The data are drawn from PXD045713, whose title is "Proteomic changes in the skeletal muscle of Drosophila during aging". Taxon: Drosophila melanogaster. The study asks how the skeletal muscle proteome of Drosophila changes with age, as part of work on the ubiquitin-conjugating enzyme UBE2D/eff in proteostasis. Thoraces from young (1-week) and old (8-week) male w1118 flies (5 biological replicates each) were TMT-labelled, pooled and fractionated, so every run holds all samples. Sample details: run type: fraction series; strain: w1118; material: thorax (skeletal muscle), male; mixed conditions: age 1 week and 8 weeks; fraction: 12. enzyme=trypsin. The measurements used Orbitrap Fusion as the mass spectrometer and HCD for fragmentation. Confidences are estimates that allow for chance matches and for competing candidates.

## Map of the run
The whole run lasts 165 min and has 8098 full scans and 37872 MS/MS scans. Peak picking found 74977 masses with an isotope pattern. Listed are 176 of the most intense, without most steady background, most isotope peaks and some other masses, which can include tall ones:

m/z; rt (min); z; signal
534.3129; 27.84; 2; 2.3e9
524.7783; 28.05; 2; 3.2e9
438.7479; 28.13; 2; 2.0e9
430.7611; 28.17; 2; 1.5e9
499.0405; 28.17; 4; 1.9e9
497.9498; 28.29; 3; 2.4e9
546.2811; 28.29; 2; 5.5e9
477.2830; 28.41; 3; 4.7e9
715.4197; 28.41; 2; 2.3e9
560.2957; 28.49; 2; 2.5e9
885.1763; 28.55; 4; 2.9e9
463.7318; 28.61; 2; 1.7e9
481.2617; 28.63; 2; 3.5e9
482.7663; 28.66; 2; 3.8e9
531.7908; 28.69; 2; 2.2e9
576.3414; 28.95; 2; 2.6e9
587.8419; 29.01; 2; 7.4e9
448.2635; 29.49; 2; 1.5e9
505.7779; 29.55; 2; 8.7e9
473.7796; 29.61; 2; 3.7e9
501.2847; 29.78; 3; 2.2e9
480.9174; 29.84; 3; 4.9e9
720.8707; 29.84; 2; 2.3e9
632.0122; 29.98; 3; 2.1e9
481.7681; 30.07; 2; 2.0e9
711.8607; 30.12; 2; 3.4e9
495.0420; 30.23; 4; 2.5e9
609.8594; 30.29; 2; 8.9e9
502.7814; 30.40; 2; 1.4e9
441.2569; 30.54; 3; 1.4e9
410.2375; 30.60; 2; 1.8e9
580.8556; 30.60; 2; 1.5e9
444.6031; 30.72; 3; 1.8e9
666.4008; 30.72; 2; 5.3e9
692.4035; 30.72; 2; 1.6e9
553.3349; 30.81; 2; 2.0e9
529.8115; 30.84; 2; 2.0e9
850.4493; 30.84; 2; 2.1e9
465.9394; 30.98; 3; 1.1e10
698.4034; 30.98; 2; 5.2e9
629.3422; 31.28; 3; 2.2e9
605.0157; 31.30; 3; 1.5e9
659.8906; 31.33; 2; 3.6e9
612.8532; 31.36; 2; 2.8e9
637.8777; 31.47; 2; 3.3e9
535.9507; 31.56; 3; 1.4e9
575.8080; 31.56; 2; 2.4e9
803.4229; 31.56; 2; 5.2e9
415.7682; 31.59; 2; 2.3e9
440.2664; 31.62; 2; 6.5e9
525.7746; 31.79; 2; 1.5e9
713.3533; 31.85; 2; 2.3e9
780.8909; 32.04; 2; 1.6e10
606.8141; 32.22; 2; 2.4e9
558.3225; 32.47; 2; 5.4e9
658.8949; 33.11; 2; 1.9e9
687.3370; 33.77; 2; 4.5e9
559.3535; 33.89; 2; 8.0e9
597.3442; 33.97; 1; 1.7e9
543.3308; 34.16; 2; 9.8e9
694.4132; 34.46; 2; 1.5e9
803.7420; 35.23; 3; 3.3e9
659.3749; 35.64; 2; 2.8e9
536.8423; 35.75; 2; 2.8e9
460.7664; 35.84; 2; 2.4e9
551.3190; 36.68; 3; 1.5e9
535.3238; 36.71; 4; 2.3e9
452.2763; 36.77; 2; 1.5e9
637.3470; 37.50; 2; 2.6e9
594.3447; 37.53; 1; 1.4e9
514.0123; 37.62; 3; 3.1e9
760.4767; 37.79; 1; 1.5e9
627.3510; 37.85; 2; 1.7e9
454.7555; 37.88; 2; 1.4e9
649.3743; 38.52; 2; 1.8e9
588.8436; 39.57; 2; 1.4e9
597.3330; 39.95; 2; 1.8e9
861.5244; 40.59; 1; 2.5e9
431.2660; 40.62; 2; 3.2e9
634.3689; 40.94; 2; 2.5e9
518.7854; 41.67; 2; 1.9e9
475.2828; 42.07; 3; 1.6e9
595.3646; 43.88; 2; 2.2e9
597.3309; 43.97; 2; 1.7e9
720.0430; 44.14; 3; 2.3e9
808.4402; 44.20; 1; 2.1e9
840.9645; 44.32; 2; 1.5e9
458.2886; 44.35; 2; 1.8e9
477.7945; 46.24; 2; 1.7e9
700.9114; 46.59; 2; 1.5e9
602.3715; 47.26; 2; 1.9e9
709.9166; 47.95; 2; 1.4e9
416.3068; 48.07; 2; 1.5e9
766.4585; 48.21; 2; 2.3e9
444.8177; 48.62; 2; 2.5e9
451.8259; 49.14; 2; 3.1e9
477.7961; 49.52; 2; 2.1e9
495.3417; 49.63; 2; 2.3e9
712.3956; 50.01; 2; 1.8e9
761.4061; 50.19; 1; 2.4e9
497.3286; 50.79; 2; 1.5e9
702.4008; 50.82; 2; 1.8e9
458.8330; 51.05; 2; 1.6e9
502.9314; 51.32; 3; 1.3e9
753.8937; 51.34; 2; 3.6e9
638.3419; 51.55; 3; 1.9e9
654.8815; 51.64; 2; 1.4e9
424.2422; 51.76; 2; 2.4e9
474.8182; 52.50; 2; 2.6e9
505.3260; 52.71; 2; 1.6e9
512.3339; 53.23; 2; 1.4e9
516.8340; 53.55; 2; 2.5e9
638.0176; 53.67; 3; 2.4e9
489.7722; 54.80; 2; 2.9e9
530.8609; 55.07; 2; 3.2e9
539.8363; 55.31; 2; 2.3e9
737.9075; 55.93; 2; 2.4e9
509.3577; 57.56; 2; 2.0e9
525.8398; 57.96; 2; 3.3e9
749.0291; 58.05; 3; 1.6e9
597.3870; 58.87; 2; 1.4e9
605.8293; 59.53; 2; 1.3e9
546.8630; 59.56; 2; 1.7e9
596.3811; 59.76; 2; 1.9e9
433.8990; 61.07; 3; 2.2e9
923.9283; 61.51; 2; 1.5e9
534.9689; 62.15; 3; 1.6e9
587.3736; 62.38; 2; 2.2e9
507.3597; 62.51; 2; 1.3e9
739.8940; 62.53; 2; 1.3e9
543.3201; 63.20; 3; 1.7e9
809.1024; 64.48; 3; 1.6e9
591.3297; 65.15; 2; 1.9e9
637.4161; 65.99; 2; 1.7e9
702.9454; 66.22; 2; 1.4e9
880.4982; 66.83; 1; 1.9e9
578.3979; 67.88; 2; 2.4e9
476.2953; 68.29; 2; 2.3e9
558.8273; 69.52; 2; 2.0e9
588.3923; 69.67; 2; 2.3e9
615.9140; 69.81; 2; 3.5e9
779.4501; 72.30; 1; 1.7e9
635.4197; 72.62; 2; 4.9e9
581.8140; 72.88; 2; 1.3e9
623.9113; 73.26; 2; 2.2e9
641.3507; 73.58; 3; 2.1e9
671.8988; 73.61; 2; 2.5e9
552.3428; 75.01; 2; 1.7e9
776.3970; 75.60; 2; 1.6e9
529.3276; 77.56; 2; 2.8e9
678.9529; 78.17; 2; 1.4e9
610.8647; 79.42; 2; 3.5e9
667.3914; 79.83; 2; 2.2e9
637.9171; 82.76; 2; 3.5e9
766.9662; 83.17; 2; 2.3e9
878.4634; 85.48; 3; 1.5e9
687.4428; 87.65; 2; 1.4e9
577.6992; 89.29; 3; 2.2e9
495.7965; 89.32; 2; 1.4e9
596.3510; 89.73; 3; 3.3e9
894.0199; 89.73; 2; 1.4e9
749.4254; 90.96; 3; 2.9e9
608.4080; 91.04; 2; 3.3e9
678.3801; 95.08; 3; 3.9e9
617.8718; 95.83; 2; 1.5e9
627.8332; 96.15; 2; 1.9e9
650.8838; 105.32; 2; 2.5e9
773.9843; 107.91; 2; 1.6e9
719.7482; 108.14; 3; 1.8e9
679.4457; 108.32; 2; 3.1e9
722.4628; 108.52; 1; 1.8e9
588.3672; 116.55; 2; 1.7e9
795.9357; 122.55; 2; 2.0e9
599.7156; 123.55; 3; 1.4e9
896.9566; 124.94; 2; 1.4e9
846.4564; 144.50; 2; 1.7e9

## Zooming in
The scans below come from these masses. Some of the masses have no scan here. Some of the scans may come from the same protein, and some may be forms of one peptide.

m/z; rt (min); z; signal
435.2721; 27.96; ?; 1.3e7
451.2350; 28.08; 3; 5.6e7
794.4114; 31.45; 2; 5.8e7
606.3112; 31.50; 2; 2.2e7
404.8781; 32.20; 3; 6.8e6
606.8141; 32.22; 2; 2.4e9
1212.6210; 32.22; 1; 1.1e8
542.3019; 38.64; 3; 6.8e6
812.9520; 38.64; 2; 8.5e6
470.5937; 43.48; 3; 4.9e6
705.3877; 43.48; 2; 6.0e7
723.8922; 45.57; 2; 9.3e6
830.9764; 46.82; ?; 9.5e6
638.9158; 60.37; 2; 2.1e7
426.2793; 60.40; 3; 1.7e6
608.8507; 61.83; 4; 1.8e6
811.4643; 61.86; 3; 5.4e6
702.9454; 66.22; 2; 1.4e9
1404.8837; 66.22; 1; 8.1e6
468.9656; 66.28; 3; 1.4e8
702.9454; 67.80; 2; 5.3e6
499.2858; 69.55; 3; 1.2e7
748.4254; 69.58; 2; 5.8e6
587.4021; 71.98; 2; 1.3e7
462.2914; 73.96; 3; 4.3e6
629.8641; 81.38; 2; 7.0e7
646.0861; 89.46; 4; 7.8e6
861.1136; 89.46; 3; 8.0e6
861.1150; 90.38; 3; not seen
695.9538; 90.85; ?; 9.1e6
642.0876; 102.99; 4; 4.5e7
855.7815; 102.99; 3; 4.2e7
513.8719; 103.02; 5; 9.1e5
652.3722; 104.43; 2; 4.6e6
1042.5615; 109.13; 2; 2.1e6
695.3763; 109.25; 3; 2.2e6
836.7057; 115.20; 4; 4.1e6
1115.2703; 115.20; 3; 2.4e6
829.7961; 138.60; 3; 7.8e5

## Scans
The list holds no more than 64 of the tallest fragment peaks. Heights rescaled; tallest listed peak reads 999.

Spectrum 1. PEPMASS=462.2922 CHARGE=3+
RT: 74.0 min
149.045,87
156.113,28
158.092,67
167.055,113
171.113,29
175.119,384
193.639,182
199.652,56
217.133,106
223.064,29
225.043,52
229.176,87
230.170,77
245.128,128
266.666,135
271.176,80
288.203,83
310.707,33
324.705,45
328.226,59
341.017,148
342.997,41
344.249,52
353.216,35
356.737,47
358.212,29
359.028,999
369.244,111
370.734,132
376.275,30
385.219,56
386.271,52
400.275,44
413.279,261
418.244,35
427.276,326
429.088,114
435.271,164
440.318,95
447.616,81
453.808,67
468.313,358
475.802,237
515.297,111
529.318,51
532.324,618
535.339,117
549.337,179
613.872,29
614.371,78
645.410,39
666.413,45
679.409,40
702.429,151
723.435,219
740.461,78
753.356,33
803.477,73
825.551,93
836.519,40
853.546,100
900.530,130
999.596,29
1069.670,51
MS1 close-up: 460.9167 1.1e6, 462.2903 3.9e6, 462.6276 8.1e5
Shortlist: {"[+229.1629]-RVPTGLPFIR": "very strong"}
Ions assigned: 175.119 y1 +R, 288.203 y2 +I, 435.271 y3 +F, 532.324 y4 +P, 266.666 y4²⁺, 645.410 y5 +L, 702.429 y6 +G, 803.477 y7 +T, 900.530 y8 +P, 999.596 y9 +V, 386.271 b1 +[+229.1629]-R, 193.639 b1²⁺, 740.461 b5, 370.734 b5²⁺, 853.546 b6 +L, 427.276 b6²⁺, 475.802 b7²⁺ +P, 549.337 b8²⁺ +F, 158.092 y1-NH3, 271.176 y2-NH3, 418.244 y3-NH3, 515.297 y4-NH3, 468.313 b2-NH3, 666.413 b4-NH3, 723.435 b5-NH3, 836.519 b6-NH3, 825.551 a6, 171.113 GL internal, 217.133 PF-CO internal, 245.128 PF internal, 358.212 LPF internal, 230.170 whole tag

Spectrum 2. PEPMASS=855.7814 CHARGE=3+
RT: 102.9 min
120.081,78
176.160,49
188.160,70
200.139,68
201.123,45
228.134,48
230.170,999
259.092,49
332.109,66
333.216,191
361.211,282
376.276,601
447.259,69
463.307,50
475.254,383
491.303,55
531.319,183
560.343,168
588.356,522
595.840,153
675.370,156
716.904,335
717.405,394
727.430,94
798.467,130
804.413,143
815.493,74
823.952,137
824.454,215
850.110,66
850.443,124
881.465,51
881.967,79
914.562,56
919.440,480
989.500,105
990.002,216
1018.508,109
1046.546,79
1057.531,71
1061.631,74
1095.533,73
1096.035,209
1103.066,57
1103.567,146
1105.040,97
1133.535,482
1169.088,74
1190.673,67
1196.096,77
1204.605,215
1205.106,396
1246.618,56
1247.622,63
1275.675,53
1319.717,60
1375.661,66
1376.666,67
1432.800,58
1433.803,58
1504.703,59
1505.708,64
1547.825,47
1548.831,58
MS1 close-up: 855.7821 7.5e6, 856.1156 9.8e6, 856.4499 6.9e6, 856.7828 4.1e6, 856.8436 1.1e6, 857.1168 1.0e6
Shortlist: {"[+229.1629]-MNLSEDVDLEEFVARPDK[+229.1629]": "very strong"}
Ions assigned: 376.276 y1 +K[+229.1629], 491.303 y2 +D, 588.356 y3 +P, 815.493 y5 +AR, 914.562 y6 +V, 1061.631 y7 +F, 531.319 y7²⁺, 1190.673 y8 +E, 595.840 y8²⁺, 1319.717 y9 +E, 1432.800 y10 +L, 716.904 y10²⁺, 1547.825 y11 +D, 823.952 y12²⁺ +V, 881.465 y13²⁺ +D, 1103.066 y17²⁺, 361.211 b1 +[+229.1629]-M, 475.254 b2 +N, 675.370 b4 +LS, 804.413 b5 +E, 919.440 b6 +D, 1018.508 b7 +V, 1133.535 b8 +D, 1246.618 b9 +L, 1375.661 b10 +E, 1504.703 b11 +E, 989.500 b15²⁺, 1095.533 b17²⁺ +PD, 727.430 y4-NH3, 798.467 y5-NH3, 333.216 a1, 447.259 a2, 560.343 a3, 850.110 parent-NH3³⁺, 200.139 NL-CO internal, 201.123 LS internal, 228.134 NL internal, 259.092 EE internal, 332.109 SED internal, 120.081 imm F, 230.170 whole tag, 717.405 y10²⁺ 13C, 824.454 y12²⁺ 13C, 850.443 parent-NH3³⁺ 13C, 881.967 y13²⁺ 13C, 990.002 b15²⁺ 13C, 1103.567 y17²⁺ 13C, 1247.622 b9 13C, 1376.666 b10 13C, 1433.803 y10 13C, 1505.708 b11 13C, 1548.831 y11 13C

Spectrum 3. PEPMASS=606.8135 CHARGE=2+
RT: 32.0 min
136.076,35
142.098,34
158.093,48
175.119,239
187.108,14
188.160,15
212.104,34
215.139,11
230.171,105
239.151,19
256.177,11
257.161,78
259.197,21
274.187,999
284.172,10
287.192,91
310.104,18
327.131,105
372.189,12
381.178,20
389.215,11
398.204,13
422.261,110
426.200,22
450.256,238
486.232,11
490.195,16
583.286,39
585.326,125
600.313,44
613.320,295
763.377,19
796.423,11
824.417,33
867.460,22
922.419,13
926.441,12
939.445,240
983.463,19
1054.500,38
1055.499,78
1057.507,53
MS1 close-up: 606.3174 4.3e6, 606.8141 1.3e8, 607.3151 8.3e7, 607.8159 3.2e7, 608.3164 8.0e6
Shortlist: {"[+229.1629]-GYYPNDVR": "very strong"}
Ions assigned: 175.119 y1 +R, 274.187 y2 +V, 389.215 y3 +D, 600.313 y5 +PN, 763.377 y6 +Y, 926.441 y7 +Y, 287.192 b1 +[+229.1629]-G, 450.256 b2 +Y, 613.320 b3 +Y, 824.417 b5 +PN, 939.445 b6 +D, 158.093 y1-NH3, 256.177 y2-H2O, 257.161 y2-NH3, 372.189 y3-NH3, 486.232 y4-NH3, 583.286 y5-NH3, 922.419 b6-NH3, 259.197 a1, 422.261 a2, 585.326 a3, 796.423 a5, 212.104 PN internal, 327.131 PND internal, 426.200 PNDV internal, 490.195 YPND internal, 136.076 imm Y, 230.171 whole tag

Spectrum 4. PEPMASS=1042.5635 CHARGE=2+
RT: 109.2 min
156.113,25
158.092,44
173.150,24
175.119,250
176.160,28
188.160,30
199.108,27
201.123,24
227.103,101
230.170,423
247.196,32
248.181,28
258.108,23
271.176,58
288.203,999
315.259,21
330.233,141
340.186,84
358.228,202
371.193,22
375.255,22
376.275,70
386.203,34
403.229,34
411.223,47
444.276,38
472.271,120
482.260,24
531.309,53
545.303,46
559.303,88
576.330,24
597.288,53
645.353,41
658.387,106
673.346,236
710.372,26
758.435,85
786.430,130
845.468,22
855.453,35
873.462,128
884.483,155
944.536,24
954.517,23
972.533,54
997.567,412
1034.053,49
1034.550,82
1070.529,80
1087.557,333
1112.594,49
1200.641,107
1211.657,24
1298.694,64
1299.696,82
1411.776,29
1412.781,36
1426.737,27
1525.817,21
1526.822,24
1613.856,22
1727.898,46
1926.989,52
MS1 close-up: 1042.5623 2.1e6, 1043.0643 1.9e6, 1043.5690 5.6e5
Shortlist: {"[+229.1629]-QNSNLSVDLPELAADLR": "very strong"}
Ions assigned: 175.119 y1 +R, 288.203 y2 +L, 403.229 y3 +D, 545.303 y5 +AA, 658.387 y6 +L, 884.483 y8 +PE, 997.567 y9 +L, 1112.594 y10 +D, 1211.657 y11 +V, 1298.694 y12 +S, 1411.776 y13 +L, 1525.817 y14 +N, 358.228 b1 +[+229.1629]-Q, 472.271 b2 +N, 559.303 b3 +S, 673.346 b4 +N, 786.430 b5 +L, 873.462 b6 +S, 972.533 b7 +V, 1087.557 b8 +D, 1200.641 b9 +L, 1426.737 b11 +PE, 158.092 y1-NH3, 271.176 y2-NH3, 386.203 y3-NH3, 855.453 b6-H2O, 954.517 b7-H2O, 1070.529 b8-NH3, 330.233 a1, 444.276 a2, 531.309 a3, 645.353 a4, 758.435 a5, 845.468 a6, 944.536 a7, 1034.053 parent-NH3²⁺, 199.108 PE-CO internal, 201.123 LS internal, 227.103 PE internal, 258.108 AAD internal, 340.186 LPE internal, 371.193 LAAD internal, 411.223 PELA internal, 482.260 PELAA internal, 597.288 PELAAD internal, 230.170 whole tag, 1034.550 parent-NH3²⁺ 13C, 1299.696 y12 13C, 1412.781 y13 13C, 1526.822 y14 13C

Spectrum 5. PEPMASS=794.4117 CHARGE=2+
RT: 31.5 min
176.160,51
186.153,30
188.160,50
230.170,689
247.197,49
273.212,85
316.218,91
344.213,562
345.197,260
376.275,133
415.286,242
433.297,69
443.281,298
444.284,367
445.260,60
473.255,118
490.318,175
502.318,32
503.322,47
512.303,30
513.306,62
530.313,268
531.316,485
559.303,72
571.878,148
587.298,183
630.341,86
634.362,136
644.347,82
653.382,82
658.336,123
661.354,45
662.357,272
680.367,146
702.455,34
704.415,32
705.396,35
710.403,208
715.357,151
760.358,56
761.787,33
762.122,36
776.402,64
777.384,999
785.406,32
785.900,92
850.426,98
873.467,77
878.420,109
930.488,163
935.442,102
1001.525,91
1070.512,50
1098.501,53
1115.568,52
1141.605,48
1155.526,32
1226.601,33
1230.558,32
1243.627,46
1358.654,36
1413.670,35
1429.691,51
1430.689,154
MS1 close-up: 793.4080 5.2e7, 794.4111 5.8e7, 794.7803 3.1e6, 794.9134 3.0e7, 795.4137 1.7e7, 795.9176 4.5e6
Shortlist: {"[+229.1629]-DQNAGYGYGGK[+229.1629]": "very strong"}
Ions assigned: 376.275 y1 +K[+229.1629], 433.297 y2 +G, 490.318 y3 +G, 653.382 y4 +Y, 710.403 y5 +G, 873.467 y6 +Y, 930.488 y7 +G, 1001.525 y8 +A, 1115.568 y9 +N, 1243.627 y10 +Q, 345.197 b1 +[+229.1629]-D, 473.255 b2 +Q, 587.298 b3 +N, 658.336 b4 +A, 715.357 b5 +G, 878.420 b6 +Y, 935.442 b7 +G, 1098.501 b8 +Y, 1155.526 b9 +G, 415.286 y2-H2O, 1226.601 y10-NH3, 445.260 a2, 559.303 a3, 630.341 a4, 850.426 a6, 1070.512 a8, 785.406 parent-H2O²⁺, 785.900 parent-NH3²⁺, 230.170 whole tag

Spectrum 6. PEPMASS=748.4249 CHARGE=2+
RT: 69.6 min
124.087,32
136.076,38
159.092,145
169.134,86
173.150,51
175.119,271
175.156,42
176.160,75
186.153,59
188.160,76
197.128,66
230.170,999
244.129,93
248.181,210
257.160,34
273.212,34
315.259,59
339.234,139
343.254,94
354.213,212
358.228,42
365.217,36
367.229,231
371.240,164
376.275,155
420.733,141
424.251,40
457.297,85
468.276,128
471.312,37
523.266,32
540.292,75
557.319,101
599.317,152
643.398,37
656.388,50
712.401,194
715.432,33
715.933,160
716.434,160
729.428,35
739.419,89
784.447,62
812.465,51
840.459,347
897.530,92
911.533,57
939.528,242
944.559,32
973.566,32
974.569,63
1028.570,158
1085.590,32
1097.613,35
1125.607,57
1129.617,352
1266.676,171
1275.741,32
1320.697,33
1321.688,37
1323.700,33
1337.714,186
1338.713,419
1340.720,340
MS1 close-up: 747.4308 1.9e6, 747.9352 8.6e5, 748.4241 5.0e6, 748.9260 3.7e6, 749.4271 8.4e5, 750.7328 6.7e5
Shortlist: {"[+229.1629]-HTMLQVWPVR": "very strong"}
Ions assigned: 175.119 y1 +R, 371.240 y3 +PV, 557.319 y4 +W, 656.388 y5 +V, 784.447 y6 +Q, 897.530 y7 +L, 1028.570 y8 +M, 1129.617 y9 +T, 367.229 b1 +[+229.1629]-H, 468.276 b2 +T, 599.317 b3 +M, 712.401 b4 +L, 840.459 b5 +Q, 420.733 b5²⁺, 939.528 b6 +V, 1125.607 b7 +W, 257.160 y2-NH3, 354.213 y3-NH3, 540.292 y4-NH3, 339.234 a1, 812.465 a5, 911.533 a6, 1097.613 a7, 739.419 parent-H2O²⁺, 169.134 PV-CO internal, 197.128 PV internal, 159.092 imm W, 230.170 whole tag

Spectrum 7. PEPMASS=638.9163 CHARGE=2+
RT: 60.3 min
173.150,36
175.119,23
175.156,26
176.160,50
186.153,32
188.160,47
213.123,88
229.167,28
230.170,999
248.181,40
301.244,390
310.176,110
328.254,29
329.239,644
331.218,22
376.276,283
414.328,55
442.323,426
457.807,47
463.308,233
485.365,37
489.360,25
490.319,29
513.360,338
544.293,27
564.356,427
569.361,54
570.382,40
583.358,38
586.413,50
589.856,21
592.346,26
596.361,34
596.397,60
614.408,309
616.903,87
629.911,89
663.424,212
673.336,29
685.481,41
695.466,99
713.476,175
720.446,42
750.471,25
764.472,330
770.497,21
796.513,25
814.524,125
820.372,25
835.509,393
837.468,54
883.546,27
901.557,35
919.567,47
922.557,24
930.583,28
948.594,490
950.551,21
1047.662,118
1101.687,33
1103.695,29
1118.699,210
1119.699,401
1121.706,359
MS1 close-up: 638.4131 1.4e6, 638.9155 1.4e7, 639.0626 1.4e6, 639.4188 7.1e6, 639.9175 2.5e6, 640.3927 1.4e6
Shortlist: {"[+229.1629]-VLATVTSK[+229.1629]": "very strong"}
Ions assigned: 376.276 y1 +K[+229.1629], 463.308 y2 +S, 564.356 y3 +T, 663.424 y4 +V, 764.472 y5 +T, 835.509 y6 +A, 948.594 y7 +L, 329.239 b1 +[+229.1629]-V, 442.323 b2 +L, 513.360 b3 +A, 614.408 b4 +T, 713.476 b5 +V, 814.524 b6 +T, 901.557 b7 +S, 930.583 y7-H2O, 596.397 b4-H2O, 695.466 b5-H2O, 796.513 b6-H2O, 883.546 b7-H2O, 301.244 a1, 414.328 a2, 485.365 a3, 586.413 a4, 685.481 a5, 629.911 parent-H2O²⁺, 230.170 whole tag

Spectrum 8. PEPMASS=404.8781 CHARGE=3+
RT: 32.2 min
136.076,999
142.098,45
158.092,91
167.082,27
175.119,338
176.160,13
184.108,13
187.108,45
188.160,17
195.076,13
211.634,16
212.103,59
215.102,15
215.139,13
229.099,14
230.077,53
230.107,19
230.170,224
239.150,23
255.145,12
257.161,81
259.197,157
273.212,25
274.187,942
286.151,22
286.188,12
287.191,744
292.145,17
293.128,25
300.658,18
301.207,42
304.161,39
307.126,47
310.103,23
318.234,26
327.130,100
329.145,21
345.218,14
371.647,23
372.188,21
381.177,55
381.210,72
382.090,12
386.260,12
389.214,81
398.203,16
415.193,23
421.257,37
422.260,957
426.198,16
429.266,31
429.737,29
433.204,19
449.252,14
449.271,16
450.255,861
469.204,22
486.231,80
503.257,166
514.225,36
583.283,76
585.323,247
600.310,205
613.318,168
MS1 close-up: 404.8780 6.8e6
The same neutral mass as scan 3, at another charge and at about the same time. Shared peaks include scan 3's b1, b2, b3, y1, y2, y3 and y5.
Shortlist: {"[+229.1629]-GYYPNDVR": "very strong"}
Ions assigned: 175.119 y1 +R, 274.187 y2 +V, 389.214 y3 +D, 503.257 y4 +N, 600.310 y5 +P, 300.658 y5²⁺, 287.191 b1 +[+229.1629]-G, 450.255 b2 +Y, 613.318 b3 +Y, 158.092 y1-NH3, 257.161 y2-NH3, 372.188 y3-NH3, 486.231 y4-NH3, 583.283 y5-NH3, 292.145 y5-NH3²⁺, 259.197 a1, 422.260 a2, 585.323 a3, 184.108 PN-CO internal, 187.108 DV-CO internal, 212.103 PN internal, 215.102 DV internal, 230.077 ND internal, 327.130 PND internal, 329.145 NDV internal, 426.198 PNDV internal, 136.076 imm Y, 230.170 whole tag

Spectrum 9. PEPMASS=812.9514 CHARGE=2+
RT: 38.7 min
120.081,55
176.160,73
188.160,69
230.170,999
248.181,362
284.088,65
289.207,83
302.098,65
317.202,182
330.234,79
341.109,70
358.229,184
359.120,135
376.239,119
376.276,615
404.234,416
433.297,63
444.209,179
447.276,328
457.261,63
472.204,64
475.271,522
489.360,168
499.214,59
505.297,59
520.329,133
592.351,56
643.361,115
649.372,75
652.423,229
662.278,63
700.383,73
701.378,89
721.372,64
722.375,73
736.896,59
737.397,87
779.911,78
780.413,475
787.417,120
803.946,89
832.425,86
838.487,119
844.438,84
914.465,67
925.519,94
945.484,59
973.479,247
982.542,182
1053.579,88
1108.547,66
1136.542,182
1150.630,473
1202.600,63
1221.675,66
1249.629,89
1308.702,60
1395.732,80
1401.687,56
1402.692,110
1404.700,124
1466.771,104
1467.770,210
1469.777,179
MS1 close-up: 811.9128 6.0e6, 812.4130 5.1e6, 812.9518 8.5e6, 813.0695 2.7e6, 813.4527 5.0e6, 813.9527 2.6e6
Shortlist: {"[+229.1629]-SSAPAGSGEYIK[+229.1629]": "very strong"}
Ions assigned: 376.276 y1 +K[+229.1629], 489.360 y2 +I, 652.423 y3 +Y, 838.487 y5 +GE, 925.519 y6 +S, 982.542 y7 +G, 1053.579 y8 +A, 1150.630 y9 +P, 1221.675 y10 +A, 1308.702 y11 +S, 317.202 b1 +[+229.1629]-S, 404.234 b2 +S, 475.271 b3 +A, 643.361 b5 +PA, 700.383 b6 +G, 787.417 b7 +S, 844.438 b8 +G, 973.479 b9 +E, 1136.542 b10 +Y, 1249.629 b11 +I, 457.261 b3-H2O, 289.207 a1, 376.239 a2, 447.276 a3, 945.484 a9, 1108.547 a10, 803.946 parent-H2O²⁺, 499.214 PAGSGE internal, 230.170 whole tag

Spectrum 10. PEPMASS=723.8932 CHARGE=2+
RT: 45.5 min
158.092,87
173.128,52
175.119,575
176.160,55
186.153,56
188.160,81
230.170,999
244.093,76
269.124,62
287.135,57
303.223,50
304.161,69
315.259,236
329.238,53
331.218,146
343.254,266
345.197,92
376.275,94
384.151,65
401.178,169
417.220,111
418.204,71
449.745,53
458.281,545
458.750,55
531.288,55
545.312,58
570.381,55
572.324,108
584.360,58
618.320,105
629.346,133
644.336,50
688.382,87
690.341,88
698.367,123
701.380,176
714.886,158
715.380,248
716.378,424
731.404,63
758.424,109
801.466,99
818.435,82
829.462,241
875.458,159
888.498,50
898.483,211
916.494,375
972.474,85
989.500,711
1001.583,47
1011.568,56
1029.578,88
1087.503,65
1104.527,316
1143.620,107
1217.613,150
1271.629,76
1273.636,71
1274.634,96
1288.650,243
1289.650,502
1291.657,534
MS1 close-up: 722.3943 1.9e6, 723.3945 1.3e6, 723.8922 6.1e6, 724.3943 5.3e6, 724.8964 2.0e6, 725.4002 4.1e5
Shortlist: {"[+229.1629]-LDNGSISINER": "very strong"}
Ions assigned: 175.119 y1 +R, 304.161 y2 +E, 418.204 y3 +N, 531.288 y4 +I, 618.320 y5 +S, 731.404 y6 +I, 818.435 y7 +S, 875.458 y8 +G, 989.500 y9 +N, 1104.527 y10 +D, 343.254 b1 +[+229.1629]-L, 458.281 b2 +D, 572.324 b3 +N, 629.346 b4 +G, 716.378 b5 +S, 829.462 b6 +I, 916.494 b7 +S, 1029.578 b8 +I, 1143.620 b9 +N, 158.092 y1-NH3, 287.135 y2-NH3, 401.178 y3-NH3, 972.474 y9-NH3, 1087.503 y10-NH3, 698.367 b5-H2O, 898.483 b7-H2O, 1011.568 b8-H2O, 315.259 a1, 688.382 a5, 801.466 a6, 888.498 a7, 1001.583 a8, 714.886 parent-H2O²⁺, 715.380 parent-NH3²⁺, 244.093 NE internal, 230.170 whole tag

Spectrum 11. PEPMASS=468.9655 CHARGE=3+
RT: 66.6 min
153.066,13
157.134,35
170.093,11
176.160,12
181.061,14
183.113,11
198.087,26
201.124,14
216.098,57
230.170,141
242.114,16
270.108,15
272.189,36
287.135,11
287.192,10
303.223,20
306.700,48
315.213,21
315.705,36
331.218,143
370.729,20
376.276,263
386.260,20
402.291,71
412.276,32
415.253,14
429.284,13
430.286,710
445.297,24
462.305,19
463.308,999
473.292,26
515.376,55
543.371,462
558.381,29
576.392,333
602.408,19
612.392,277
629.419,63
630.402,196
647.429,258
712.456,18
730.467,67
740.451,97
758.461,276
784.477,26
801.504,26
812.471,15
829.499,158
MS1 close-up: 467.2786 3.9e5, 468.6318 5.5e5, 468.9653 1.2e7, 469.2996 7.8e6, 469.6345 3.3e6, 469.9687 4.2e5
Shortlist: {"[+229.1629]-TVISQALSK[+229.1629]": "very strong"}
Ions assigned: 376.276 y1 +K[+229.1629], 463.308 y2 +S, 576.392 y3 +L, 647.429 y4 +A, 331.218 b1 +[+229.1629]-T, 430.286 b2 +V, 543.371 b3 +I, 630.402 b4 +S, 758.461 b5 +Q, 829.499 b6 +A, 445.297 y2-H2O, 558.381 y3-H2O, 629.419 y4-H2O, 315.213 y4-H2O²⁺, 315.705 y4-NH3²⁺, 412.276 b2-H2O, 612.392 b4-H2O, 740.451 b5-H2O, 812.471 b6-NH3, 303.223 a1, 402.291 a2, 515.376 a3, 602.408 a4, 730.467 a5, 801.504 a6, 183.113 IS-H2O internal, 198.087 SQ-H2O internal, 201.124 IS internal, 216.098 SQ internal, 287.135 SQA internal, 230.170 whole tag

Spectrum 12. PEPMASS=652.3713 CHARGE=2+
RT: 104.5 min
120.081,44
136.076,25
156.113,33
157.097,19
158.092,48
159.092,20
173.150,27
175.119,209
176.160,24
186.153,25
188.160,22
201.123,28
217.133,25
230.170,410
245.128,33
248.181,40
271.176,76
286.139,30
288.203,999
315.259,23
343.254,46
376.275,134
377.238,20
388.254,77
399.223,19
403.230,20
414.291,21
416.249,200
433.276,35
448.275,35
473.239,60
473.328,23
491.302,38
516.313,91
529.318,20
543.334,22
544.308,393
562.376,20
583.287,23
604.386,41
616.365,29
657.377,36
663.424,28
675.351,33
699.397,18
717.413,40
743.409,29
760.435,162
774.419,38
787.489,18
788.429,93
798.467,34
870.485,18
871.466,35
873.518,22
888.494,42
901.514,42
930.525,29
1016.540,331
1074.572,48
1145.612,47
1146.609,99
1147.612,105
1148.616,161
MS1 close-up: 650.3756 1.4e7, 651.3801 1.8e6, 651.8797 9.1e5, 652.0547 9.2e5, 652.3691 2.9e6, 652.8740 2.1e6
Shortlist: {"[+229.1629]-WQPFLDLR": "very strong"}
Ions assigned: 175.119 y1 +R, 288.203 y2 +L, 403.230 y3 +D, 516.313 y4 +L, 760.435 y6 +PF, 888.494 y7 +Q, 416.249 b1 +[+229.1629]-W, 544.308 b2 +Q, 788.429 b4 +PF, 901.514 b5 +L, 1016.540 b6 +D, 158.092 y1-NH3, 271.176 y2-NH3, 743.409 y6-NH3, 870.485 y7-H2O, 871.466 y7-NH3, 388.254 a1, 873.518 a5, 217.133 PF-CO internal, 245.128 PF internal, 473.239 PFLD internal, 120.081 imm F, 159.092 imm W, 230.170 whole tag

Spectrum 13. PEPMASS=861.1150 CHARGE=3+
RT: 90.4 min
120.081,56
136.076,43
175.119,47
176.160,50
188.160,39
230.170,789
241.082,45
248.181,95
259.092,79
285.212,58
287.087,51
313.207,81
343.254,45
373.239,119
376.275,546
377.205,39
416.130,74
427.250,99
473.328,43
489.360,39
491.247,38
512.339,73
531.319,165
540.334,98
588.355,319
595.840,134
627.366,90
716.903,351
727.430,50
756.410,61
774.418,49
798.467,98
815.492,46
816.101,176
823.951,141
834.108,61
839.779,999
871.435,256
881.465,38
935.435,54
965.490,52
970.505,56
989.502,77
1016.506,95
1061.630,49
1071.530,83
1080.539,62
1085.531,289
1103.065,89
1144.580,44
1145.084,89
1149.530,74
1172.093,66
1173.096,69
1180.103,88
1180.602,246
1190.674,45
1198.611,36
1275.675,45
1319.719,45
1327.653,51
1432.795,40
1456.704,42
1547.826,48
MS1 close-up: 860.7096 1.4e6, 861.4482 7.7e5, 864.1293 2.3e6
Compared with scan 2, this peptide measures about 16.00 Da heavier. Recurring here: that scan's y8²⁺, y9, y10, y10²⁺, y11, y12²⁺, y13²⁺ and y17²⁺. Shifted by that mass: that scan's b1 to 377.205, b2 to 491.247, b6 to 935.435, b8 to 1149.530.
Shortlist: {"[+229.1629]-M[+15.9949]NLSEDVDLEEFVARPDK[+229.1629]": "very strong"}
Ions assigned: 376.275 y1 +K[+229.1629], 588.355 y3 +PD, 815.492 y5 +AR, 1061.630 y7 +FV, 531.319 y7²⁺, 1190.674 y8 +E, 595.840 y8²⁺, 1319.719 y9 +E, 1432.795 y10 +L, 716.903 y10²⁺, 1547.826 y11 +D, 774.418 y11²⁺, 823.951 y12²⁺ +V, 881.465 y13²⁺ +D, 989.502 y15²⁺ +SE, 1103.065 y17²⁺ +NL, 377.205 b1 +[+229.1629]-M[+15.9949], 491.247 b2 +N, 935.435 b6, 1149.530 b8 +VD, 727.430 y4-NH3, 798.467 y5-NH3, 427.250 b2-CH4SO, 540.334 b3-CH4SO, 627.366 b4-CH4SO, 756.410 b5-CH4SO, 871.435 b6-CH4SO, 970.505 b7-CH4SO, 1085.531 b8-CH4SO, 1198.611 b9-CH4SO, 1327.653 b10-CH4SO, 1456.704 b11-CH4SO, 839.779 parent-CH4SO³⁺, 120.081 imm F, 230.170 whole tag

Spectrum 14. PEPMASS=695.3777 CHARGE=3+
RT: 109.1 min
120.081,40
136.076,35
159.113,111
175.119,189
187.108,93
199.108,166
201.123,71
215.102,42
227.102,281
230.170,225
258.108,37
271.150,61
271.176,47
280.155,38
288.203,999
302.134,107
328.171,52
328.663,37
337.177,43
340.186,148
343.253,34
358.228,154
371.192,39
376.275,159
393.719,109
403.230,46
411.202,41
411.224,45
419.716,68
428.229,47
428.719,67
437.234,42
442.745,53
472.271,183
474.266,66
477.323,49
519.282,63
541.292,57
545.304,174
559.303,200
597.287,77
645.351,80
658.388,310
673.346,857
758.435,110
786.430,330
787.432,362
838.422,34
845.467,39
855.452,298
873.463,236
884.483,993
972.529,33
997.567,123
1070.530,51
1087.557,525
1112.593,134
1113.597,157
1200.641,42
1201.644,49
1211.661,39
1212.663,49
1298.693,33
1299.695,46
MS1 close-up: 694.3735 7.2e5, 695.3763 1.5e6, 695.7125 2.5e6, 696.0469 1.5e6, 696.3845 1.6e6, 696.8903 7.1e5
The same neutral mass as scan 4, in a different charge state and at about the same time. Shared peaks include scan 4's y3, y5, y6, y8, y9, y10, y11 and y12.
Shortlist: {"[+229.1629]-QNSNLSVDLPELAADLR": "very strong"}
Ions assigned: 175.119 y1 +R, 288.203 y2 +L, 403.230 y3 +D, 474.266 y4 +A, 545.304 y5 +A, 658.388 y6 +L, 787.432 y7 +E, 884.483 y8 +P, 442.745 y8²⁺, 997.567 y9 +L, 1112.593 y10 +D, 1211.661 y11 +V, 1298.693 y12 +S, 358.228 b1 +[+229.1629]-Q, 472.271 b2 +N, 559.303 b3 +S, 673.346 b4 +N, 786.430 b5 +L, 873.463 b6 +S, 972.529 b7 +V, 1087.557 b8 +D, 1200.641 b9 +L, 271.176 y2-NH3, 541.292 b3-H2O, 855.452 b6-H2O, 1070.530 b8-NH3, 645.351 a4, 758.435 a5, 845.467 a6, 159.113 SV-CO internal, 187.108 SV internal, 199.108 PE-CO internal, 201.123 LS internal, 215.102 VD internal, 227.102 PE internal, 258.108 AAD internal, 302.134 SVD internal, 340.186 LPE internal, 371.192 LAAD internal, 411.224 PELA internal, 597.287 PELAAD internal, 230.170 whole tag, 1113.597 y10 13C, 1201.644 b9 13C, 1212.663 y11 13C, 1299.695 y12 13C

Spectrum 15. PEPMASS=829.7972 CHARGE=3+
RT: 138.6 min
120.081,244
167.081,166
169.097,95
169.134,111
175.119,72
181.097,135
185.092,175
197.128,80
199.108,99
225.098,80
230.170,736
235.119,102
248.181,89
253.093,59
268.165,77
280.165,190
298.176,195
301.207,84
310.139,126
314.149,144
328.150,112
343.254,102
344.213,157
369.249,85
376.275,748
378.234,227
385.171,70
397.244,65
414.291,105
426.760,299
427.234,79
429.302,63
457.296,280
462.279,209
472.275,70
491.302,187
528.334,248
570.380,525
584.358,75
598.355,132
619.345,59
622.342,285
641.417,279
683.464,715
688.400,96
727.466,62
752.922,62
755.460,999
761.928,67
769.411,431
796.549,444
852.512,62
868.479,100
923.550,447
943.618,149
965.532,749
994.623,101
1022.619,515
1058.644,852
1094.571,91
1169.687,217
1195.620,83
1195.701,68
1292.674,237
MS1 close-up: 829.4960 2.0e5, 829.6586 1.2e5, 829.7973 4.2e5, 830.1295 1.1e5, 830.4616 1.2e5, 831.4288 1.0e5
Shortlist: {"[+229.1629]-NLLLLFDHPTEPVFMDK[+229.1629]": "very strong"}
Ions assigned: 376.275 y1 +K[+229.1629], 491.302 y2 +D, 622.342 y3 +M, 769.411 y4 +F, 868.479 y5 +V, 965.532 y6 +P, 1094.571 y7 +E, 1195.620 y8 +T, 1292.674 y9 +P, 344.213 b1 +[+229.1629]-N, 457.296 b2 +L, 570.380 b3 +L, 683.464 b4 +L, 796.549 b5 +L, 943.618 b6 +F, 1058.644 b7 +D, 1195.701 b8 +H, 598.355 b8²⁺, 761.928 b11²⁺ +PTE, 688.400 b10-H2O²⁺, 752.922 b11-H2O²⁺, 429.302 a2, 169.134 PV-CO internal, 181.097 PT-H2O internal, 197.128 PV internal, 199.108 PT internal, 225.098 DH-CO internal, 235.119 HP internal, 253.093 DH internal, 310.139 PTE-H2O internal, 328.150 PTE internal, 120.081 imm F, 230.170 whole tag

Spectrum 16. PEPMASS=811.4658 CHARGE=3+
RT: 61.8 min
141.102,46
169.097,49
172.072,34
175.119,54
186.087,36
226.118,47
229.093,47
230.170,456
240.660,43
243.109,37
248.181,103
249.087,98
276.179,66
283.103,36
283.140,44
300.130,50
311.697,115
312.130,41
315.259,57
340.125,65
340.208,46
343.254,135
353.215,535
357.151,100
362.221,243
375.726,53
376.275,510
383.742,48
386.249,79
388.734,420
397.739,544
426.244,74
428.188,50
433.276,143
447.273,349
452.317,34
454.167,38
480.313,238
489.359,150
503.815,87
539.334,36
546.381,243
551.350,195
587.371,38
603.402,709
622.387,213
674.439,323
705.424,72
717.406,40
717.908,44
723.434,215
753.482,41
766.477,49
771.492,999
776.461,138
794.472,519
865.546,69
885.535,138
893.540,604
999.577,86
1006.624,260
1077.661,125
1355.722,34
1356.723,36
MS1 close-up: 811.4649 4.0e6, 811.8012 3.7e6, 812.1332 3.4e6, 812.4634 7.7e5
Shortlist: {"[+229.1629]-LHAATAVIAGGGNANNPAGGLK[+229.1629]": "very strong"}
Ions assigned: 376.275 y1 +K[+229.1629], 489.359 y2 +L, 546.381 y3 +G, 603.402 y4 +G, 674.439 y5 +A, 771.492 y6 +P, 386.249 y6²⁺, 885.535 y7 +N, 999.577 y8 +N, 1355.722 y13, 343.254 b1 +[+229.1629]-L, 480.313 b2 +H, 240.660 b2²⁺, 551.350 b3 +A, 276.179 b3²⁺, 622.387 b4 +A, 311.697 b4²⁺, 723.434 b5 +T, 362.221 b5²⁺, 794.472 b6 +A, 397.739 b6²⁺, 893.540 b7 +V, 447.273 b7²⁺, 1006.624 b8 +I, 503.815 b8²⁺, 1077.661 b9 +A, 539.334 b9²⁺, 717.406 b14²⁺, 705.424 b5-H2O, 353.215 b5-H2O²⁺, 776.461 b6-H2O, 388.734 b6-H2O²⁺, 315.259 a1, 452.317 a2, 766.477 a6, 865.546 a7, 141.102 PA-CO internal, 169.097 PA internal, 172.072 GN internal, 186.087 NA internal, 226.118 PAG internal, 229.093 NN internal, 243.109 GNA internal, 283.140 NPA internal, 300.130 NAN internal, 357.151 GNAN internal, 230.170 whole tag, 717.908 b14²⁺ 13C, 1356.723 y13 13C

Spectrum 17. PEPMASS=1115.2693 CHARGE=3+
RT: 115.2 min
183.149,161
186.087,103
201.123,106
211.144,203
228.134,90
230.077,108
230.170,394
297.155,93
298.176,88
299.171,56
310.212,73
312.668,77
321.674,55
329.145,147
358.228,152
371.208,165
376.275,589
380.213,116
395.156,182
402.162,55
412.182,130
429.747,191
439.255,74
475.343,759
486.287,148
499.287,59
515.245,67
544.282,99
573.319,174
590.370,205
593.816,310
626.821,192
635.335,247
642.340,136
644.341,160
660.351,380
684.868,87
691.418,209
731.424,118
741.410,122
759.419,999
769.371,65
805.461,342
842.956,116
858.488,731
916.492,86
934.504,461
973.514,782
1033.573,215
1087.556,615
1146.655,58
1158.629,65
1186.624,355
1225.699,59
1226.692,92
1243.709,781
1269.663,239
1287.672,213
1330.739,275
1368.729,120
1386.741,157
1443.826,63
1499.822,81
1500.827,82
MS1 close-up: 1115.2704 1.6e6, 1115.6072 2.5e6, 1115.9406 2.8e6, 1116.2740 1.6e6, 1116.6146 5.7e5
Shortlist: {"[+229.1629]-QQSSVVDNVTVINATDLSPLVENTDVK[+229.1629]": "very strong"}
Ions assigned: 376.275 y1 +K[+229.1629], 475.343 y2 +V, 590.370 y3 +D, 691.418 y4 +T, 805.461 y5 +N, 934.504 y6 +E, 1033.573 y7 +V, 1146.655 y8 +L, 1243.709 y9 +P, 1330.739 y10 +S, 1443.826 y11 +L, 358.228 b1 +[+229.1629]-Q, 486.287 b2 +Q, 573.319 b3 +S, 660.351 b4 +S, 759.419 b5 +V, 858.488 b6 +V, 973.514 b7 +D, 1087.556 b8 +N, 1186.624 b9 +V, 1287.672 b10 +T, 1386.741 b11 +V, 1499.822 b12 +I, 916.492 y6-H2O, 1225.699 y9-H2O, 1226.692 y9-NH3, 642.340 b4-H2O, 741.410 b5-H2O, 1269.663 b10-H2O, 1368.729 b11-H2O, 731.424 a5, 1158.629 a9, 183.149 PL-CO internal, 186.087 NA internal, 201.123 VT internal, 211.144 PL internal, 228.134 IN internal, 230.077 DN internal, 298.176 LSP internal, 299.171 INA internal, 310.212 PLV internal, 329.145 VDN internal, 402.162 NATD internal, 439.255 PLVE internal, 230.170 whole tag, 1500.827 b12 13C

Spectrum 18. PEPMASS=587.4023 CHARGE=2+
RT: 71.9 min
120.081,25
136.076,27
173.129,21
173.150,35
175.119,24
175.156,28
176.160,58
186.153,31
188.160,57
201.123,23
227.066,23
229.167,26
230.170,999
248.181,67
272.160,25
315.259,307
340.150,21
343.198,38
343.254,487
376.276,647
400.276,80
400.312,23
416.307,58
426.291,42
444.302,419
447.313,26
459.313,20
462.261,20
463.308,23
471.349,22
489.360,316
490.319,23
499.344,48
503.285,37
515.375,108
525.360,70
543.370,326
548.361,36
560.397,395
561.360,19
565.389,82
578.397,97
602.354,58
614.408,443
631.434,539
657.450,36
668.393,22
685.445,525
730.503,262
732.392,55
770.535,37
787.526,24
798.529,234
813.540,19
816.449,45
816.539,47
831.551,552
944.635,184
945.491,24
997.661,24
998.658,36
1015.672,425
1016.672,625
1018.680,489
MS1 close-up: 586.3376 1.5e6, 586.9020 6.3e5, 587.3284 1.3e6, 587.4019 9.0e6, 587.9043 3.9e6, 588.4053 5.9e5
Shortlist: {"[+229.1629]-LTVAAIK[+229.1629]": "very strong"}
Ions assigned: 376.276 y1 +K[+229.1629], 489.360 y2 +I, 560.397 y3 +A, 631.434 y4 +A, 730.503 y5 +V, 831.551 y6 +T, 343.254 b1 +[+229.1629]-L, 444.302 b2 +T, 543.370 b3 +V, 614.408 b4 +A, 685.445 b5 +A, 798.529 b6 +I, 471.349 y2-H2O, 813.540 y6-H2O, 426.291 b2-H2O, 525.360 b3-H2O, 315.259 a1, 416.307 a2, 515.375 a3, 657.450 a5, 770.535 a6, 578.397 parent-H2O²⁺, 173.129 TV-CO internal, 201.123 TV internal, 272.160 TVA internal, 343.198 TVAA internal, 230.170 whole tag

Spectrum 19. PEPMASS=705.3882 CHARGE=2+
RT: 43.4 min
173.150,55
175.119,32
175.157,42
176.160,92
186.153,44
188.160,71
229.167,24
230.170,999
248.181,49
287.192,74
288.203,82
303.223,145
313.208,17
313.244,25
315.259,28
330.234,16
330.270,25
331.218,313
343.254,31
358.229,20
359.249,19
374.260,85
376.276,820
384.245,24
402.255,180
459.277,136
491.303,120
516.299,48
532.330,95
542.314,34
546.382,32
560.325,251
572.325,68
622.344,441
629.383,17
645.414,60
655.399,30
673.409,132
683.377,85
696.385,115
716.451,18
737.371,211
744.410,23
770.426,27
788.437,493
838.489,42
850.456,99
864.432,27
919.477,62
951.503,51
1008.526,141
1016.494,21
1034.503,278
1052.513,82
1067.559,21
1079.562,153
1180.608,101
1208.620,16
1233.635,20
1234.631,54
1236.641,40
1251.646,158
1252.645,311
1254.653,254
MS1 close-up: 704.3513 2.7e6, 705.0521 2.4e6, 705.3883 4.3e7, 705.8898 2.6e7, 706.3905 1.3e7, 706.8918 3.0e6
Shortlist: {"[+229.1629]-TAGTIDMDK[+229.1629]": "very strong"}
Ions assigned: 376.276 y1 +K[+229.1629], 491.303 y2 +D, 622.344 y3 +M, 737.371 y4 +D, 850.456 y5 +I, 951.503 y6 +T, 1008.526 y7 +G, 1079.562 y8 +A, 331.218 b1 +[+229.1629]-T, 402.255 b2 +A, 459.277 b3 +G, 560.325 b4 +T, 673.409 b5 +I, 788.437 b6 +D, 919.477 b7 +M, 1034.503 b8 +D, 359.249 y1-NH3, 384.245 b2-H2O, 542.314 b4-H2O, 655.399 b5-H2O, 770.426 b6-H2O, 1016.494 b8-H2O, 303.223 a1, 374.260 a2, 532.330 a4, 645.414 a5, 696.385 parent-H2O²⁺, 230.170 whole tag

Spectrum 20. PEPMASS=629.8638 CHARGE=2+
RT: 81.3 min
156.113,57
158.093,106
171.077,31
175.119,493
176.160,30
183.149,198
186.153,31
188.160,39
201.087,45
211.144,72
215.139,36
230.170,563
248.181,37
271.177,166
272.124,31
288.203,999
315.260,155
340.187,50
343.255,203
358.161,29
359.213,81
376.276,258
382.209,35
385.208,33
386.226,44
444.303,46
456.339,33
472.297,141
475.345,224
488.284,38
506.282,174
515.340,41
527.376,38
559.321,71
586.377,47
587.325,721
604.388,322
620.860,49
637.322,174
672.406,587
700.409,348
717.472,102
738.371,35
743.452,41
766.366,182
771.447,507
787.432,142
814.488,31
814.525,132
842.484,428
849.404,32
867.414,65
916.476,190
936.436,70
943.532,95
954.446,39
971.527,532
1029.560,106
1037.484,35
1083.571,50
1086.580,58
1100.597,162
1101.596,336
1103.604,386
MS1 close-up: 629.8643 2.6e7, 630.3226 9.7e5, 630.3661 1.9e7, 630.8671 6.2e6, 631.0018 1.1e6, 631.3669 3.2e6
Shortlist: {"[+229.1629]-LEDLAAEIR": "very strong"}
Ions assigned: 175.119 y1 +R, 288.203 y2 +I, 488.284 y4 +AE, 559.321 y5 +A, 672.406 y6 +L, 787.432 y7 +D, 916.476 y8 +E, 343.255 b1 +[+229.1629]-L, 472.297 b2 +E, 587.325 b3 +D, 700.409 b4 +L, 771.447 b5 +A, 842.484 b6 +A, 971.527 b7 +E, 158.093 y1-NH3, 271.177 y2-NH3, 315.260 a1, 444.303 a2, 743.452 a5, 814.488 a6, 943.532 a7, 620.860 parent-H2O²⁺, 201.087 AE internal, 272.124 AAE internal, 358.161 EDL internal, 385.208 LAAE internal, 230.170 whole tag

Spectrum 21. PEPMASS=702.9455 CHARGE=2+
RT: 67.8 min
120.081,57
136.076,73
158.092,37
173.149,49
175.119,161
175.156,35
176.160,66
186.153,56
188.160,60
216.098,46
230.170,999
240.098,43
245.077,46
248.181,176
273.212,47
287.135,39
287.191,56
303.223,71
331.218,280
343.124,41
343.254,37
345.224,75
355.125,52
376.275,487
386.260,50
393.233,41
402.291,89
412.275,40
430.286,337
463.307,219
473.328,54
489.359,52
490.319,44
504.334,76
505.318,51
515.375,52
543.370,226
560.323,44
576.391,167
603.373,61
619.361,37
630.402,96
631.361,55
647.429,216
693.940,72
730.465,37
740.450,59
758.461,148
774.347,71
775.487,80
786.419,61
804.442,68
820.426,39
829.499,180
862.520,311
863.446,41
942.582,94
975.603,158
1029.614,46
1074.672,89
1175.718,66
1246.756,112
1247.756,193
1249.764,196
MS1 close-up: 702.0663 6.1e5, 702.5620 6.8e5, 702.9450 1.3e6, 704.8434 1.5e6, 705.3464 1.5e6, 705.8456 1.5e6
Same neutral mass as scan 11, in a different charge state. The peaks in common include scan 11's b3, b4, b5, b6, y1, y2, y3 and y4.
Shortlist: {"[+229.1629]-TVISQALSK[+229.1629]": "very strong"}
Ions assigned: 376.275 y1 +K[+229.1629], 463.307 y2 +S, 576.391 y3 +L, 647.429 y4 +A, 775.487 y5 +Q, 862.520 y6 +S, 975.603 y7 +I, 1074.672 y8 +V, 331.218 b1 +[+229.1629]-T, 430.286 b2 +V, 543.370 b3 +I, 630.402 b4 +S, 758.461 b5 +Q, 829.499 b6 +A, 942.582 b7 +L, 1029.614 b8 +S, 412.275 b2-H2O, 740.450 b5-H2O, 303.223 a1, 402.291 a2, 515.375 a3, 730.465 a5, 693.940 parent-H2O²⁺, 216.098 SQ internal, 287.135 SQA internal, 230.170 whole tag

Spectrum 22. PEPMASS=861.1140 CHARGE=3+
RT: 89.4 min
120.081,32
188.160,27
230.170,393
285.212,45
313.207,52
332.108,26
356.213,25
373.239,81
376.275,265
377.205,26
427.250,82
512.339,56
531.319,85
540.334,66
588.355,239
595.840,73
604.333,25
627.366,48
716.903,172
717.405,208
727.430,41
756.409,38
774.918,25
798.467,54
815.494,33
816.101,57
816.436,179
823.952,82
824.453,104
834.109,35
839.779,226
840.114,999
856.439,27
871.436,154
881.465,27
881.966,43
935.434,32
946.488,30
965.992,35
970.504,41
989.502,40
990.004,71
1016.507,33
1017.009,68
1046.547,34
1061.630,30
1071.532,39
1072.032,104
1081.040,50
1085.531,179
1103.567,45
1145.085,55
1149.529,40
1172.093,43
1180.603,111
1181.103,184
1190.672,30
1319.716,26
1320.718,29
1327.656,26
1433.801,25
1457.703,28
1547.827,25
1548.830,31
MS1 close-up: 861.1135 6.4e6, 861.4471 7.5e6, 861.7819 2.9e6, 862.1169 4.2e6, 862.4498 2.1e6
The same precursor as scan 13. Recurring here: scan 13's y8, y8²⁺, y9, y10²⁺, y11, y12²⁺, y13²⁺ and y15²⁺.
Shortlist: {"[+229.1629]-M[+15.9949]NLSEDVDLEEFVARPDK[+229.1629]": "very strong"}
Ions assigned: 376.275 y1 +K[+229.1629], 588.355 y3 +PD, 815.494 y5 +AR, 1061.630 y7 +FV, 531.319 y7²⁺, 1190.672 y8 +E, 595.840 y8²⁺, 1319.716 y9 +E, 716.903 y10²⁺ +L, 1547.827 y11 +D, 823.952 y12²⁺ +V, 881.465 y13²⁺ +D, 989.502 y15²⁺ +SE, 377.205 b1 +[+229.1629]-M[+15.9949], 604.333 b3 +NL, 935.434 b6 +SED, 1149.529 b8 +VD, 727.430 y4-NH3, 798.467 y5-NH3, 427.250 b2-CH4SO, 540.334 b3-CH4SO, 627.366 b4-CH4SO, 756.409 b5-CH4SO, 871.436 b6-CH4SO, 970.504 b7-CH4SO, 1085.531 b8-CH4SO, 1327.656 b10-CH4SO, 839.779 parent-CH4SO³⁺, 332.108 SED internal, 120.081 imm F, 230.170 whole tag, 717.405 y10²⁺ 13C, 824.453 y12²⁺ 13C, 881.966 y13²⁺ 13C, 990.004 y15²⁺ 13C, 1320.718 y9 13C, 1548.830 y11 13C

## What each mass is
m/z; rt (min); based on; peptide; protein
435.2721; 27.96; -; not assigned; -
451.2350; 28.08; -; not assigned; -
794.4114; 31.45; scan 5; [+229.1629]-DQNAGYGYGGK[+229.1629]; Cortactin
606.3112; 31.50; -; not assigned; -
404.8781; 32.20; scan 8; [+229.1629]-GYYPNDVR; CG7409 (Q9VSA9)
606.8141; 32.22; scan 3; [+229.1629]-GYYPNDVR; CG7409 (Q9VSA9)
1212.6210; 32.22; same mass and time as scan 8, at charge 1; [+229.1629]-GYYPNDVR; CG7409 (Q9VSA9)
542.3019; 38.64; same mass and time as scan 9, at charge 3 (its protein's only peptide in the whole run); [+229.1629]-SSAPAGSGEYIK[+229.1629]; 38D.27 (rests on one peptide)
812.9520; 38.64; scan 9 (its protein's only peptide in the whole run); [+229.1629]-SSAPAGSGEYIK[+229.1629]; 38D.27 (rests on one peptide)
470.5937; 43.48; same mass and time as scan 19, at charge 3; [+229.1629]-TAGTIDMDK[+229.1629]; Cortactin
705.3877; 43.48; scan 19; [+229.1629]-TAGTIDMDK[+229.1629]; Cortactin
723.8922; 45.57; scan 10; [+229.1629]-LDNGSISINER; Itpr
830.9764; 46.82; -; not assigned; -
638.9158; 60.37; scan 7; [+229.1629]-VLATVTSK[+229.1629]; Itpr
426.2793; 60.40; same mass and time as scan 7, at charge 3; [+229.1629]-VLATVTSK[+229.1629]; Itpr
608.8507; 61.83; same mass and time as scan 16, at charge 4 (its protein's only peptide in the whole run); [+229.1629]-LHAATAVIAGGGNANNPAGGLK[+229.1629]; dop (rests on one peptide)
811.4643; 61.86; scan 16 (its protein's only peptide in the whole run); [+229.1629]-LHAATAVIAGGGNANNPAGGLK[+229.1629]; dop (rests on one peptide)
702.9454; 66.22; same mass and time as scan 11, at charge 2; [+229.1629]-TVISQALSK[+229.1629]; Vha68-2 (or a close relative)
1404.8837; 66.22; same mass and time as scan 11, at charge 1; [+229.1629]-TVISQALSK[+229.1629]; Vha68-2 (or a close relative)
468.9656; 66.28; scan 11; [+229.1629]-TVISQALSK[+229.1629]; Vha68-2 (or a close relative)
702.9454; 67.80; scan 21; [+229.1629]-TVISQALSK[+229.1629]; Vha68-2 (or a close relative)
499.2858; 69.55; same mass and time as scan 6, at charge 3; [+229.1629]-HTMLQVWPVR; Vha68-2 (or a close relative)
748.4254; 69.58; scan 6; [+229.1629]-HTMLQVWPVR; Vha68-2 (or a close relative)
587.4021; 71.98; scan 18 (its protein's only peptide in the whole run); [+229.1629]-LTVAAIK[+229.1629]; raw (rests on one peptide)
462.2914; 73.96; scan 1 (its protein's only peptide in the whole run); [+229.1629]-RVPTGLPFIR; Icmt (rests on one peptide)
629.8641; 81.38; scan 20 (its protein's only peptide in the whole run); [+229.1629]-LEDLAAEIR; HisRS (rests on one peptide)
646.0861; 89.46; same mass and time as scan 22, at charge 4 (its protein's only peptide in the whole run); [+229.1629]-M[+15.9949]NLSEDVDLEEFVARPDK[+229.1629]; 26S proteasome regulatory subunit 6B (E1UIA5) (rests on one peptide)
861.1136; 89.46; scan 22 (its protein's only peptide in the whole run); [+229.1629]-M[+15.9949]NLSEDVDLEEFVARPDK[+229.1629]; 26S proteasome regulatory subunit 6B (E1UIA5) (rests on one peptide)
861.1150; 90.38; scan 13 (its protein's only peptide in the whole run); [+229.1629]-M[+15.9949]NLSEDVDLEEFVARPDK[+229.1629]; 26S proteasome regulatory subunit 6B (E1UIA5) (rests on one peptide)
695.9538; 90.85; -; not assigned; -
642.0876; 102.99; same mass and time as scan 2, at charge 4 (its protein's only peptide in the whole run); [+229.1629]-MNLSEDVDLEEFVARPDK[+229.1629]; 26S proteasome regulatory subunit 6B (E1UIA5) (rests on one peptide)
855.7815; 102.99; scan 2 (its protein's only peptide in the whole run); [+229.1629]-MNLSEDVDLEEFVARPDK[+229.1629]; 26S proteasome regulatory subunit 6B (E1UIA5) (rests on one peptide)
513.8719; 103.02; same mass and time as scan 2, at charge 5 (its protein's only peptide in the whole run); [+229.1629]-MNLSEDVDLEEFVARPDK[+229.1629]; 26S proteasome regulatory subunit 6B (E1UIA5) (rests on one peptide)
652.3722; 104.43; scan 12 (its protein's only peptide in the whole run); [+229.1629]-WQPFLDLR; Uncharacterized protein, isoform D (Q86BI9) (rests on one peptide)
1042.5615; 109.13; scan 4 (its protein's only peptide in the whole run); [+229.1629]-QNSNLSVDLPELAADLR; JMJD7 (rests on one peptide)
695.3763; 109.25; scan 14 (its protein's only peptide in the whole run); [+229.1629]-QNSNLSVDLPELAADLR; JMJD7 (rests on one peptide)
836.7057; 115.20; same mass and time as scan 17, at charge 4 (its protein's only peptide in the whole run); [+229.1629]-QQSSVVDNVTVINATDLSPLVENTDVK[+229.1629]; sxc (rests on one peptide)
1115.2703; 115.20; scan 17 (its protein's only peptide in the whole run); [+229.1629]-QQSSVVDNVTVINATDLSPLVENTDVK[+229.1629]; sxc (rests on one peptide)
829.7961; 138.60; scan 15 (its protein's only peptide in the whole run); [+229.1629]-NLLLLFDHPTEPVFMDK[+229.1629]; PPO2 (or a close relative) (rests on one peptide)

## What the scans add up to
- Scans 5 and 19: 2 peptides of Cortactin, isoform A (Cortactin, Q9VDF4). These scans cover residues 51-59 and 78-88 of its 559 residues.
- Scans 6, 11 and 21: 2 peptides of V-type proton ATPase catalytic subunit A isoform 2 (Vha68-2, Q27331). These scans cover residues 200-209 and 254-262 of its 614 residues. Each could also come from a close relative.
- Scans 7 and 10: 2 peptides of Inositol 1,4,5-trisphosphate receptor (Itpr, P29993). These scans cover residues 472-490 of its 2838 residues.